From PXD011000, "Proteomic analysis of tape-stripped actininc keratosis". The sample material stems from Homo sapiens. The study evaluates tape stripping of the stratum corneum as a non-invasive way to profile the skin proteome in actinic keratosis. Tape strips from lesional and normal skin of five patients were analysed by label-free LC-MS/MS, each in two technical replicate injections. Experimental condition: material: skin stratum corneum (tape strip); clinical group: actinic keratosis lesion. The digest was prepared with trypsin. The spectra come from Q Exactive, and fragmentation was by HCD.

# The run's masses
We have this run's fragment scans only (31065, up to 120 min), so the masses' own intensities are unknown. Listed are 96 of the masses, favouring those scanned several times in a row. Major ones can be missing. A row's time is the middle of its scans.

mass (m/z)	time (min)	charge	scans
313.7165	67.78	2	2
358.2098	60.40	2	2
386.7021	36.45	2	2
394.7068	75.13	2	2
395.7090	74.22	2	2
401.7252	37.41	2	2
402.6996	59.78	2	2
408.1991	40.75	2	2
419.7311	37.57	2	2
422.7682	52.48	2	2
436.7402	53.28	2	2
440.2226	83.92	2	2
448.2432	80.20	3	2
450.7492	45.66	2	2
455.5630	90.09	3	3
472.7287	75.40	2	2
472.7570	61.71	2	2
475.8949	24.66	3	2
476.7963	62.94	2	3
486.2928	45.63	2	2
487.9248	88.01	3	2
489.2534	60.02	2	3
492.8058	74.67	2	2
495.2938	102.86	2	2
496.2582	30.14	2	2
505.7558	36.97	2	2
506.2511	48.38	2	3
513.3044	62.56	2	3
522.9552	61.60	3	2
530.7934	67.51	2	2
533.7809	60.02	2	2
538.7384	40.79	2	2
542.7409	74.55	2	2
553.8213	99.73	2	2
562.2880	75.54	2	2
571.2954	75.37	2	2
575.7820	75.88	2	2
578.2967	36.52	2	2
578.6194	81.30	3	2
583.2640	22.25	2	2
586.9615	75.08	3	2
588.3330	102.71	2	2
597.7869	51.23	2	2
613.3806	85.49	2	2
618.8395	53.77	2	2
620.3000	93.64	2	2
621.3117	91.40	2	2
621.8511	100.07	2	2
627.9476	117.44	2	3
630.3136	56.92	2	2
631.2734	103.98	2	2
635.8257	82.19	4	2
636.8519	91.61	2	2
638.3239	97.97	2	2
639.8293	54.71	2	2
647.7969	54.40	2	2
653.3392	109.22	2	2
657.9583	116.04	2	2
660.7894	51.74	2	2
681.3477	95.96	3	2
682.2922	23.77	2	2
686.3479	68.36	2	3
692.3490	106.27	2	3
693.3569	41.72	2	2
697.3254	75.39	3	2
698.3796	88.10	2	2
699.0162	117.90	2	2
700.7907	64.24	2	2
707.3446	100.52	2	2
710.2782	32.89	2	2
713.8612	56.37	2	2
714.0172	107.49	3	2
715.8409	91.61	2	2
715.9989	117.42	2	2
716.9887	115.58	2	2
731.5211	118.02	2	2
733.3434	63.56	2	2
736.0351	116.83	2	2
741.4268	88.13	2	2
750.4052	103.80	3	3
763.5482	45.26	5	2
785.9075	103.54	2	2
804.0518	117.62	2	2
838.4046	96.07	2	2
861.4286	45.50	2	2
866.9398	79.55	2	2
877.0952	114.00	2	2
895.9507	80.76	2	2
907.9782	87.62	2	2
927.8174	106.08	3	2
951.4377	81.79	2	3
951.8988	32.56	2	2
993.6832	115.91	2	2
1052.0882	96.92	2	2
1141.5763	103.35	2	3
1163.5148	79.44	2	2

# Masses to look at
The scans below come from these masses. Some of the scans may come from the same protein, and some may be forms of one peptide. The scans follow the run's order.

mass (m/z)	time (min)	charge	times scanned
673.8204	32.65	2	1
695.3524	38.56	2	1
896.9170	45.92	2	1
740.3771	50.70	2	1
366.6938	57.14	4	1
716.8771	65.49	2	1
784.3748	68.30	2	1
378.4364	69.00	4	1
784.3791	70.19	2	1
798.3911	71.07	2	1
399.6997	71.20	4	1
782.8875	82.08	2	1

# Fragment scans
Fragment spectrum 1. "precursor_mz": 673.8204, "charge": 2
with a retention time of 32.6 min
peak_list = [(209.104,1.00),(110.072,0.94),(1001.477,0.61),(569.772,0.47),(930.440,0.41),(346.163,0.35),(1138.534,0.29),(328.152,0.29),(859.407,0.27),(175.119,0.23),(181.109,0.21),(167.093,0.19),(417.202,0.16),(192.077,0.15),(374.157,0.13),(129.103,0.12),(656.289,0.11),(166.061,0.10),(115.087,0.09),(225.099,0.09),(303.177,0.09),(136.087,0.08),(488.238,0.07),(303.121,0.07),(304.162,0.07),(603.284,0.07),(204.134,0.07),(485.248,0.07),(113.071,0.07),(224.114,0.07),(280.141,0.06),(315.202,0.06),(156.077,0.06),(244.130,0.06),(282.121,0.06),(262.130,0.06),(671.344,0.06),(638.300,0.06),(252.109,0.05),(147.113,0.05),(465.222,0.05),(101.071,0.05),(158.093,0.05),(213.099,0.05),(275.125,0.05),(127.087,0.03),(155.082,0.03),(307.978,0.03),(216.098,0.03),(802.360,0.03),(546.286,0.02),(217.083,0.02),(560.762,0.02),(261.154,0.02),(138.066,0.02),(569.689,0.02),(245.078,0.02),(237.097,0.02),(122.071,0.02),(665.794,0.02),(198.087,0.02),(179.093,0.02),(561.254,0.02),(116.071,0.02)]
Annotated peaks: 101.071 (Q immonium), 110.072 (H immonium), 158.093 (y1-NH3), 175.119 (y1), 181.109 (a2), 209.104 (b2), 275.125 (HH internal), 280.141 (HAA internal), 303.177 (y3), 328.152 (b3-H2O), 346.163 (b3), 417.202 (b4), 488.238 (b5), 560.762 (y12-H2O 2+), 561.254 (y12-NH3 2+), 569.772 (y12 2+), 603.284 (y6), 638.300 (y13 2+), 656.289 (b7-NH3), 859.407 (y9), 930.440 (y10), 1001.477 (y11), 1138.534 (y12)
Hits:
1. AHHAAGQAGNEAGR | secure
Protein: Suprabasin (SBSN, Q6UWP8)

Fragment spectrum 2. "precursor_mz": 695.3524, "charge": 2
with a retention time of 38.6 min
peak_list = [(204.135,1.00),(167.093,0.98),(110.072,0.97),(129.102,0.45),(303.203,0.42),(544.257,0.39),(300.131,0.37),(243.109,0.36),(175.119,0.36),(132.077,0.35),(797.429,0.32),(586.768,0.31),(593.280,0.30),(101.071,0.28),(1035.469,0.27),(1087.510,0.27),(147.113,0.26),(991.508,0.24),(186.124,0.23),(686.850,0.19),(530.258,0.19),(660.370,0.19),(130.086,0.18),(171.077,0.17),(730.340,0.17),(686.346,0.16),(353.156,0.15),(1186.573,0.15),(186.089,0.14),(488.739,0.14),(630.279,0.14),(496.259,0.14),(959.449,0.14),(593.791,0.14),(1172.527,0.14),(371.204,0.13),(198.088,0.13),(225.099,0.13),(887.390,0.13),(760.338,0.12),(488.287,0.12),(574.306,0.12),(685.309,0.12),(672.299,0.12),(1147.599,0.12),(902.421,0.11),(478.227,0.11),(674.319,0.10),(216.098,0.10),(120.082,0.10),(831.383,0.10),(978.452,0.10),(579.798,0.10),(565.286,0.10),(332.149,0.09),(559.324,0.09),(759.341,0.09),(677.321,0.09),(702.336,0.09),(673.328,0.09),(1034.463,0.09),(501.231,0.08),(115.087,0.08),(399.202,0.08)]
Annotated peaks: 101.071 (Q immonium), 110.072 (H immonium), 120.082 (F immonium), 129.102 (y1-H2O), 130.086 (y1-NH3), 147.113 (y1), 186.124 (y2-H2O), 204.135 (y2), 303.203 (y3), 488.287 (y5), 544.257 (b11 2+), 559.324 (y6), 593.791 (b12 2+), 686.346 (parent-H2O 2+), 686.850 (parent-NH3 2+), 831.383 (b8), 902.421 (b9), 959.449 (b10), 1087.510 (b11), 1186.573 (b12)
Hits:
1. FGQ(-17.03)GIHHAAGQVGK | outside chance
Protein: Suprabasin (SBSN, Q6UWP8), if the peptide is right

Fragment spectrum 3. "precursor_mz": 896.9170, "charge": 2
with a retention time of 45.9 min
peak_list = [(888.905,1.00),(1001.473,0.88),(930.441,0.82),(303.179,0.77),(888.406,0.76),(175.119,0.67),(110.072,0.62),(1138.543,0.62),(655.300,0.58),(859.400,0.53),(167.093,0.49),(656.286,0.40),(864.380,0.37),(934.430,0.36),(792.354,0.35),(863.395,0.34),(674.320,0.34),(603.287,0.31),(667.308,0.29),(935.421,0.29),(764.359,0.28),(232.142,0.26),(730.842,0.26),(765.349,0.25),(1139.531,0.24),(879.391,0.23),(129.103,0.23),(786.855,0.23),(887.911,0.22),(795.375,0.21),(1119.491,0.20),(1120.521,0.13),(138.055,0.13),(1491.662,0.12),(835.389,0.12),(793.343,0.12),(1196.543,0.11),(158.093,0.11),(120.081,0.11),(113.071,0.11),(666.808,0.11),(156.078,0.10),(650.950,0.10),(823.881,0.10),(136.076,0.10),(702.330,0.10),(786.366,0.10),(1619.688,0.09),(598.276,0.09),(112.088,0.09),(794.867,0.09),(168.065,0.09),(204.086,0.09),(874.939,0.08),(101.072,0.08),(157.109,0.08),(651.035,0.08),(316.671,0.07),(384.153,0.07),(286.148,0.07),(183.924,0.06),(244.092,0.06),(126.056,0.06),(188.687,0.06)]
Annotated peaks: nothing assigned
Hits: no confident match

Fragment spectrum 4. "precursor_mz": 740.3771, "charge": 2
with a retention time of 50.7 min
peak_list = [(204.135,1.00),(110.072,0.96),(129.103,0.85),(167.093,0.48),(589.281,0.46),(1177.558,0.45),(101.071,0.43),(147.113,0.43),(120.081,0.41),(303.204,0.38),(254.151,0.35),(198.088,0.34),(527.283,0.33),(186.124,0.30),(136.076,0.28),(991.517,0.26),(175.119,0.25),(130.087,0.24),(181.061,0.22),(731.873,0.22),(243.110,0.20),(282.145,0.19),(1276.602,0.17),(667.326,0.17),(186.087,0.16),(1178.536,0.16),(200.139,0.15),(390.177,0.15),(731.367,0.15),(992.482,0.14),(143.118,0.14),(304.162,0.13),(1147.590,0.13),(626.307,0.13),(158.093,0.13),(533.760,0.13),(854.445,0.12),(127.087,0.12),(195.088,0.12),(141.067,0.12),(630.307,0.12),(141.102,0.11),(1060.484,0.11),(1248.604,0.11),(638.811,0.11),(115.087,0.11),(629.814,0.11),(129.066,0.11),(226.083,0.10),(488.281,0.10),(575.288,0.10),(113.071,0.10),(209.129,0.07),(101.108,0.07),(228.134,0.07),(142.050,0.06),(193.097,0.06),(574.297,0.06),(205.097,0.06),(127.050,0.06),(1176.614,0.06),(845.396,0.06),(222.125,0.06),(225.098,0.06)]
Annotated peaks: 101.071 (Q immonium), 101.108 (K immonium), 110.072 (H immonium), 120.081 (F immonium), 129.066 (AG internal), 129.103 (y1-H2O), 130.087 (y1-NH3), 147.113 (y1), 158.093 (GQ-CO internal), 186.087 (GQ internal), 186.124 (y2-H2O), 200.139 (QV-CO internal), 204.135 (y2), 205.097 (b2), 228.134 (QV internal), 243.110 (GQG internal), 303.204 (y3), 390.177 (b4), 488.281 (y5), 574.297 (y11 2+), 589.281 (b11 2+), 626.307 (b6), 629.814 (b12-H2O 2+), 630.307 (b12-NH3 2+), 638.811 (b12 2+), 667.326 (b13 2+), 731.367 (parent-H2O 2+), 731.873 (parent-NH3 2+), 854.445 (y8), 991.517 (y9), 992.482 (b9), 1147.590 (y11), 1177.558 (b11), 1276.602 (b12)
Hits:
1. FGQGVHH(+57.02)TAGQVGK | favoured
Protein: Suprabasin (SBSN, Q6UWP8), if the peptide is right

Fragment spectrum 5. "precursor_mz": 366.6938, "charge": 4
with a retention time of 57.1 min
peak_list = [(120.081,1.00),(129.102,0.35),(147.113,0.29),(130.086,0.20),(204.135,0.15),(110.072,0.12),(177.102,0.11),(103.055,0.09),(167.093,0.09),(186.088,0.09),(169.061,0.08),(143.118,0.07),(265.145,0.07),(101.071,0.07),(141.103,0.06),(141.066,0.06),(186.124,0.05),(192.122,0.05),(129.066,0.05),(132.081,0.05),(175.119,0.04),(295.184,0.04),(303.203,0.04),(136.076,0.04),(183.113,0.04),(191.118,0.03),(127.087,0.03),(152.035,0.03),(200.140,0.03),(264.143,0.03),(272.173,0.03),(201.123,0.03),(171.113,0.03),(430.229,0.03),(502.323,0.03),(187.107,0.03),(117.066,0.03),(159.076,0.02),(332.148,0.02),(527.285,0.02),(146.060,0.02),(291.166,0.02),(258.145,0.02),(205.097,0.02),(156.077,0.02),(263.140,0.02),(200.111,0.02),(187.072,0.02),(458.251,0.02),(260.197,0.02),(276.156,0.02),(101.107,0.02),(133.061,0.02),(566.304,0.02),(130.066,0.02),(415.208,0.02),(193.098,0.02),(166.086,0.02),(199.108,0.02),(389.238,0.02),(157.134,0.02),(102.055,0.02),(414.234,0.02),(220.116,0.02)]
Annotated peaks: 101.071 (Q immonium), 101.107 (K immonium), 110.072 (H immonium), 120.081 (F immonium), 129.066 (AG internal), 129.102 (y1-H2O), 130.086 (y1-NH3), 143.118 (GI-CO internal), 147.113 (y1), 171.113 (GI internal), 177.102 (a2), 186.088 (GQ internal), 186.124 (y2-H2O), 187.107 (y2-NH3), 204.135 (y2), 205.097 (b2), 303.203 (y3), 332.148 (HH(+57.02) internal), 414.234 (y4-NH3), 566.304 (y11 2+)
Hits:
1. FGQGIHH(+57.02)AAGQVGK | outside chance
2. FGQGIH(+57.02)HAAGQVGK | outside chance
3. (+57.02)-FGQGIHHAAGQVGK | outside chance
The doubt is over which residue is modified.
Protein: Suprabasin (SBSN, Q6UWP8), if the peptide is right

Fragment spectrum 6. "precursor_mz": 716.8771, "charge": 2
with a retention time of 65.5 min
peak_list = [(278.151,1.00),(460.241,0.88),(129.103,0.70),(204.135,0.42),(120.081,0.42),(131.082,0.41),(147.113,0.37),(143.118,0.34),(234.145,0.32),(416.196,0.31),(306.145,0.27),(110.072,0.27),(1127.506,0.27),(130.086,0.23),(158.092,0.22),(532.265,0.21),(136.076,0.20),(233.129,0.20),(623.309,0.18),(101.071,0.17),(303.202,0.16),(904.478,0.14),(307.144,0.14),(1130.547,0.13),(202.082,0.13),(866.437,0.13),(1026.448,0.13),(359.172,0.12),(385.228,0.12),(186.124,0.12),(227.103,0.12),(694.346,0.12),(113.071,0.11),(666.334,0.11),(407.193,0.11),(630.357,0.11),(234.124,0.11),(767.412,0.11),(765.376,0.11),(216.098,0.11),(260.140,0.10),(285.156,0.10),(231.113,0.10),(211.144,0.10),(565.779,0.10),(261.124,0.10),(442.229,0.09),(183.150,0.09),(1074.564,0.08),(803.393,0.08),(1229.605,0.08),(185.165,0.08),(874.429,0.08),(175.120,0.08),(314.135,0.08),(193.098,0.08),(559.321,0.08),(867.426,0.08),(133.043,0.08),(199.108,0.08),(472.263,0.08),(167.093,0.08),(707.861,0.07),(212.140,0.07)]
Annotated peaks: 101.071 (Q immonium), 110.072 (H immonium), 120.081 (F immonium), 129.103 (y1-H2O), 130.086 (y1-NH3), 147.113 (y1), 186.124 (y2-H2O), 204.135 (y2), 231.113 (b2), 285.156 (GQV internal), 303.202 (y3), 359.172 (b3), 416.196 (b4), 559.321 (y6), 565.779 (b11 2+), 630.357 (y7), 666.334 (b6), 707.861 (parent-H2O 2+), 767.412 (y8), 803.393 (b7), 874.429 (b8), 904.478 (y9), 1074.564 (y11), 1130.547 (b11), 1229.605 (b12)
Hits:
1. (+26.02)-FGQGIHHAAGQVGK | probable
Protein: Suprabasin (SBSN, Q6UWP8)

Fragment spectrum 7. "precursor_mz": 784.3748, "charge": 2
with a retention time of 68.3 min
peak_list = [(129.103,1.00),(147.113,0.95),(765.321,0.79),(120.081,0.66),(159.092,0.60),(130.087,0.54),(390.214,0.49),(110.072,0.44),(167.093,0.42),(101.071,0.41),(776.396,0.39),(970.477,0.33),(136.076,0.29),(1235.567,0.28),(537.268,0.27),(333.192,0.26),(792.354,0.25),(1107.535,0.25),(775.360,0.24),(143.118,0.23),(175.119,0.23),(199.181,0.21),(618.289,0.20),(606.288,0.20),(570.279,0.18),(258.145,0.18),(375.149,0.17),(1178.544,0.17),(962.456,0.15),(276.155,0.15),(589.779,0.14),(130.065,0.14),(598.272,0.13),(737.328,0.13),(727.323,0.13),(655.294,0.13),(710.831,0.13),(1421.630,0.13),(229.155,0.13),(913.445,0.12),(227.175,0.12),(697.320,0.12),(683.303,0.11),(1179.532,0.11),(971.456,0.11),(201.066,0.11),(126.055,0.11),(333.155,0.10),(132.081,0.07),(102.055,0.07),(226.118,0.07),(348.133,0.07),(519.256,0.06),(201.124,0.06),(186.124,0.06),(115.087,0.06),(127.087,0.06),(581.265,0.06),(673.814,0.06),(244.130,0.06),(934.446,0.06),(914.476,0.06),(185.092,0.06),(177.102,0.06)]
Annotated peaks: 101.071 (Q immonium), 102.055 (E immonium), 110.072 (H immonium), 120.081 (F immonium), 129.103 (y1-H2O), 130.087 (y1-NH3), 147.113 (y1), 159.092 (W immonium), 177.102 (a2), 201.124 (LS internal), 258.145 (GLS internal), 333.155 (b3), 333.192 (y2), 390.214 (y3), 519.256 (y4), 570.279 (a6), 581.265 (b11-NH3 2+), 589.779 (b11 2+), 598.272 (b6), 606.288 (y5), 618.289 (b12 2+), 673.814 (y12-NH3 2+), 710.831 (y13 2+), 775.360 (parent-H2O 2+), 776.396 (y7), 792.354 (b7), 962.456 (b9), 970.477 (y8), 1107.535 (y9), 1178.544 (b11), 1235.567 (b12), 1421.630 (b13)
Hits:
1. FGQGAHH(+57.02)GLSEGWK | uncertain
2. FGQGAH(+57.02)HGLSEGWK | outside chance
The doubt is over which residue is modified.
Protein: Suprabasin (SBSN, Q6UWP8), if the peptide is right

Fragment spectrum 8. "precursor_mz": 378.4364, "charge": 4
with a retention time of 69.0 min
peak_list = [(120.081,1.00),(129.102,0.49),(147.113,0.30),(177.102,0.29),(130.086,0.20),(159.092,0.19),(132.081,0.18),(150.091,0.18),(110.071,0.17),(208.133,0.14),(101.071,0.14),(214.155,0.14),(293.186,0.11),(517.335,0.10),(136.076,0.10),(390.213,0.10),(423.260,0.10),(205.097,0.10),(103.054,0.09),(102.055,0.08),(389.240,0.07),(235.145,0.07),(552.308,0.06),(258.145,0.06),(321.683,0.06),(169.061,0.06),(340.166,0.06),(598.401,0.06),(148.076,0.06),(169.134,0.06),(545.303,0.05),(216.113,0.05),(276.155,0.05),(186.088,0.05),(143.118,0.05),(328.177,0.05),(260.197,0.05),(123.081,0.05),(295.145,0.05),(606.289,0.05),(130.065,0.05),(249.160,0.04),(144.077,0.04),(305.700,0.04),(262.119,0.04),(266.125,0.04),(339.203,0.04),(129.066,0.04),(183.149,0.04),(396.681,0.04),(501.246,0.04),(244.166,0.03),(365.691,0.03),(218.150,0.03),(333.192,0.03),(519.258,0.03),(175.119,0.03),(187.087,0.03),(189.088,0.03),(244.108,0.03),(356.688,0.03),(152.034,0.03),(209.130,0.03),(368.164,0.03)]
Annotated peaks: 101.071 (Q immonium), 102.055 (E immonium), 110.071 (H immonium), 120.081 (F immonium), 129.066 (GA internal), 129.102 (y1-H2O), 130.086 (y1-NH3), 147.113 (y1), 159.092 (W immonium), 177.102 (a2), 186.088 (GQ internal), 187.087 (b2-H2O), 205.097 (b2), 216.113 (GW-CO internal), 244.108 (GW internal), 258.145 (GLS internal), 266.125 (GAH internal), 333.192 (y2), 390.213 (y3), 396.681 (b8 2+), 501.246 (y4-H2O), 519.258 (y4), 606.289 (y5)
Hits:
1. FGQGAHHGLSEGWK | secure
Protein: Suprabasin (SBSN, Q6UWP8)

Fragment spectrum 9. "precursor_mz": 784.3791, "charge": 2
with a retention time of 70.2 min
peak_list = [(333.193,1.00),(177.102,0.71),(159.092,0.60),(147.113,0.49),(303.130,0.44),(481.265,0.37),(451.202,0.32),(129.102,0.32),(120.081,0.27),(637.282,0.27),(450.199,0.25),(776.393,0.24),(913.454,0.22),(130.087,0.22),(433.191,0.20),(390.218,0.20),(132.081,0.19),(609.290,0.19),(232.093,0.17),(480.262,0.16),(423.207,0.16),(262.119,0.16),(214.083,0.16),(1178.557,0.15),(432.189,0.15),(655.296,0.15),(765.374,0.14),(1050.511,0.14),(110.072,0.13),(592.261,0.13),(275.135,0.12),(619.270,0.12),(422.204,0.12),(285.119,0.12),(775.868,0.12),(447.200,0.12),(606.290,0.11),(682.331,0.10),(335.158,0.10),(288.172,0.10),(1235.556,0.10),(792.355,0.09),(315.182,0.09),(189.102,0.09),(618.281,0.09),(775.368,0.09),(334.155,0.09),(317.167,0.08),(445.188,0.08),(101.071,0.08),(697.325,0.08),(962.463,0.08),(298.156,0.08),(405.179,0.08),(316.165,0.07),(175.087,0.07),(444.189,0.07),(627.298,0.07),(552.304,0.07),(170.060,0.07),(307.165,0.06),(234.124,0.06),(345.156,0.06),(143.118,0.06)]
Against scan 8, this peptide measures about 57.03 Da heavier. Recurring here: scan 8's y1, y2, y3 and y5. Moved by the same mass: scan 8's b2 to 262.119.
Annotated peaks: 101.071 (Q immonium), 110.072 (H immonium), 120.081 (F immonium), 129.102 (y1-H2O), 130.087 (y1-NH3), 147.113 (y1), 159.092 (W immonium), 177.102 (a1), 234.124 (a2), 262.119 (b2), 315.182 (y2-H2O), 316.165 (y2-NH3), 333.193 (y2), 390.218 (y3), 447.200 (b4), 606.290 (y5), 618.281 (b12 2+), 627.298 (a6), 637.282 (b6-H2O), 655.296 (b6), 682.331 (y13 2+), 775.368 (parent-H2O 2+), 775.868 (parent-NH3 2+), 776.393 (y7), 792.355 (b7), 913.454 (y8), 962.463 (b9), 1050.511 (y9), 1235.556 (b12)
Hits:
1. (+57.02)-FGQGAHHGLSEGWK | probable
Protein: Suprabasin (SBSN, Q6UWP8)

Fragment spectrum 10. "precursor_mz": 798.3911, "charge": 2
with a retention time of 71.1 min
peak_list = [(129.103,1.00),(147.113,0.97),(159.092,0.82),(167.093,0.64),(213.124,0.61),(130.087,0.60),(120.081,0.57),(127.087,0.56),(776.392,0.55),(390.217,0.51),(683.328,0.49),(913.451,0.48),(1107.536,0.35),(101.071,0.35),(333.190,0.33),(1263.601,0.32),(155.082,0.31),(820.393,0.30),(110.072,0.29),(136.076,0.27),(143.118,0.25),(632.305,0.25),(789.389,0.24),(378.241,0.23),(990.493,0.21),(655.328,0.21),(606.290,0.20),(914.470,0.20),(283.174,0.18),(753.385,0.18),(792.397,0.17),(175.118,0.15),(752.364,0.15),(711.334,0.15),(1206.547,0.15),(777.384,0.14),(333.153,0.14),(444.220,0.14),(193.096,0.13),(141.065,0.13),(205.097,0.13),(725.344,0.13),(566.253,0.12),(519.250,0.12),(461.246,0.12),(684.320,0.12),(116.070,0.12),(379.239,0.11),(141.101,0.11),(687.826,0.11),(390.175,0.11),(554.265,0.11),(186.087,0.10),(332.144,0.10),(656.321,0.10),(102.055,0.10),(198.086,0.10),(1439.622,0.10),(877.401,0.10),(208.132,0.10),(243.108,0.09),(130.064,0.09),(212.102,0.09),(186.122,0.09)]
Annotated peaks: 101.071 (Q immonium), 102.055 (E immonium), 110.072 (H immonium), 120.081 (F immonium), 129.103 (y1-H2O), 130.087 (y1-NH3), 147.113 (y1), 159.092 (W immonium), 186.087 (GQ internal), 205.097 (b2), 243.108 (GQG internal), 332.144 (H(+57.02)H internal), 333.153 (b3), 333.190 (y2), 390.175 (b4), 390.217 (y3), 519.250 (y4), 554.265 (y9 2+), 606.290 (y5), 632.305 (b12 2+), 655.328 (a6), 683.328 (b6), 687.826 (y12-NH3 2+), 725.344 (b13 2+), 776.392 (y7), 789.389 (parent-H2O 2+), 820.393 (b7), 877.401 (b8), 913.451 (y8), 990.493 (b9), 1107.536 (y9), 1206.547 (b11), 1263.601 (b12)
Hits:
1. FGQGVH(+57.02)HGLSEGWK | probable
Protein: Suprabasin (SBSN, Q6UWP8)

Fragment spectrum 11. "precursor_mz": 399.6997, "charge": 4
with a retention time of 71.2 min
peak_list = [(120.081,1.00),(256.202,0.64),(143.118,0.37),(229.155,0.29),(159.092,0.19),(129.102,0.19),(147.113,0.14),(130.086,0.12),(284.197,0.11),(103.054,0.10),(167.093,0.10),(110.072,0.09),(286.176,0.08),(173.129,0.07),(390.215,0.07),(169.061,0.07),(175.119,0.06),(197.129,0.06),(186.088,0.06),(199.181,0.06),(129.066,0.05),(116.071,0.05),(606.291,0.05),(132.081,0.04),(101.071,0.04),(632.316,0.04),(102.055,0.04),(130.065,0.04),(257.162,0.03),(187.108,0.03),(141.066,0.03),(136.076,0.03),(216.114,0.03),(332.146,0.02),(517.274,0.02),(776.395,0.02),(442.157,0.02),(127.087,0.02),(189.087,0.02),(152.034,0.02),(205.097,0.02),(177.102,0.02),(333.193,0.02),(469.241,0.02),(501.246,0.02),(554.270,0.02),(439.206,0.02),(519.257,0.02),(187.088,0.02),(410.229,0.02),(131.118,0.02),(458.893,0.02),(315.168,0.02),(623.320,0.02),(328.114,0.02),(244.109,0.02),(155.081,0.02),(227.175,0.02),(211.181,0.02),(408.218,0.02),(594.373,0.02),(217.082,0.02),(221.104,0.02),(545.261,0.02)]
Annotated peaks: 101.071 (Q immonium), 102.055 (E immonium), 110.072 (H immonium), 120.081 (F immonium), 129.102 (y1-H2O), 130.086 (y1-NH3), 147.113 (y1), 159.092 (W immonium), 177.102 (a2), 187.088 (b2-H2O), 205.097 (b2), 333.193 (y2), 390.215 (y3), 439.206 (b8 2+), 501.246 (y4-H2O), 519.257 (y4), 545.261 (y9-H2O 2+), 554.270 (y9 2+), 606.291 (y5), 632.316 (y11 2+), 776.395 (y7)
Hits:
1. FGQGVHH(+57.02)GLSEGWK | uncertain
2. FGQGVH(+57.02)HGLSEGWK | outside chance
The doubt is over which residue is modified.
Protein: Suprabasin (SBSN, Q6UWP8), if the peptide is right

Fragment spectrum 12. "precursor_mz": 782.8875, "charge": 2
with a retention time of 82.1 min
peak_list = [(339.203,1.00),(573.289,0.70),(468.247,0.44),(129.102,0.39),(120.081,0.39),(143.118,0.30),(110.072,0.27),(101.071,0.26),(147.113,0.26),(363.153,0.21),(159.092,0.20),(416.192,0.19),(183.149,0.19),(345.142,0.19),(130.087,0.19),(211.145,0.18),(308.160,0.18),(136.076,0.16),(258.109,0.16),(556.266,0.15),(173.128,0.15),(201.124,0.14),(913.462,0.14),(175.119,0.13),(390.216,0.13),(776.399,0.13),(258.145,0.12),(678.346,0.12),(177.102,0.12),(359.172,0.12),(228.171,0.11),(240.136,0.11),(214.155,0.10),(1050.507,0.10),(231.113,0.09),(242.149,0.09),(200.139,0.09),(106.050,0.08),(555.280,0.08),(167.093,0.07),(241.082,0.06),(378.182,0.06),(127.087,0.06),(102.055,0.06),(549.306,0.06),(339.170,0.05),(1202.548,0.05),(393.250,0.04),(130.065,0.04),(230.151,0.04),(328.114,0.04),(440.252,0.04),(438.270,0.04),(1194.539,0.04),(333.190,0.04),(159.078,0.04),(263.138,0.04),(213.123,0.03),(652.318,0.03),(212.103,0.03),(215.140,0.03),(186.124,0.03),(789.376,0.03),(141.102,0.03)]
Compared with scan 10, this peptide measures about 31.01 Da lighter. Recurring here: scan 10's y1, y2, y3, y7 and y8. Shifted by that mass: that scan's b4 to 359.172 (b3 here), b6 to 652.318, b7 to 789.376.
Annotated peaks: 101.071 (Q immonium), 102.055 (E immonium), 110.072 (H immonium), 120.081 (F immonium), 129.102 (y1-H2O), 130.087 (y1-NH3), 147.113 (y1), 159.092 (W immonium), 231.113 (b2), 240.136 (GLS-H2O internal), 258.145 (GLS internal), 333.190 (y2), 359.172 (b3), 390.216 (y3), 416.192 (b4), 652.318 (b6), 776.399 (y7), 789.376 (b7), 913.462 (y8), 1050.507 (y9)
Hits:
1. (+26.02)-FGQGVHHGLSEGWK | probable
Protein: Suprabasin (SBSN, Q6UWP8)

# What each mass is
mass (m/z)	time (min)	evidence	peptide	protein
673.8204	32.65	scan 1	AHHAAGQAGNEAGR	SBSN
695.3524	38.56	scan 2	FGQ(-17.03)GIHHAAGQVGK (only a guess)	SBSN, if the peptide is right
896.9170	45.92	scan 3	not assigned	-
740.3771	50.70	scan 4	FGQGVHH(+57.02)TAGQVGK (uncertain)	SBSN, if the peptide is right
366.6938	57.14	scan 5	FGQGIHH(+57.02)AAGQVGK (only a guess)	SBSN, if the peptide is right
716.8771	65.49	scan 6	(+26.02)-FGQGIHHAAGQVGK	SBSN
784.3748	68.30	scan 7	FGQGAHH(+57.02)GLSEGWK (only a guess)	SBSN, if the peptide is right
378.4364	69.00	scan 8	FGQGAHHGLSEGWK	SBSN
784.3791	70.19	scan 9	(+57.02)-FGQGAHHGLSEGWK	SBSN
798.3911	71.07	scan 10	FGQGVH(+57.02)HGLSEGWK	SBSN
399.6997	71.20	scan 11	FGQGVHH(+57.02)GLSEGWK (only a guess)	SBSN, if the peptide is right
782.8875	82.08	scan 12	(+26.02)-FGQGVHHGLSEGWK	SBSN

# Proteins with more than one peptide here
- Scans 1, 6, 8, 9, 10 and 12: 4 peptides of Suprabasin (SBSN, Q6UWP8). These scans cover residues 206-219, 224-237 and 246-273 of its 590 residues. Scans 2, 4, 5, 7 and 11 may belong here too.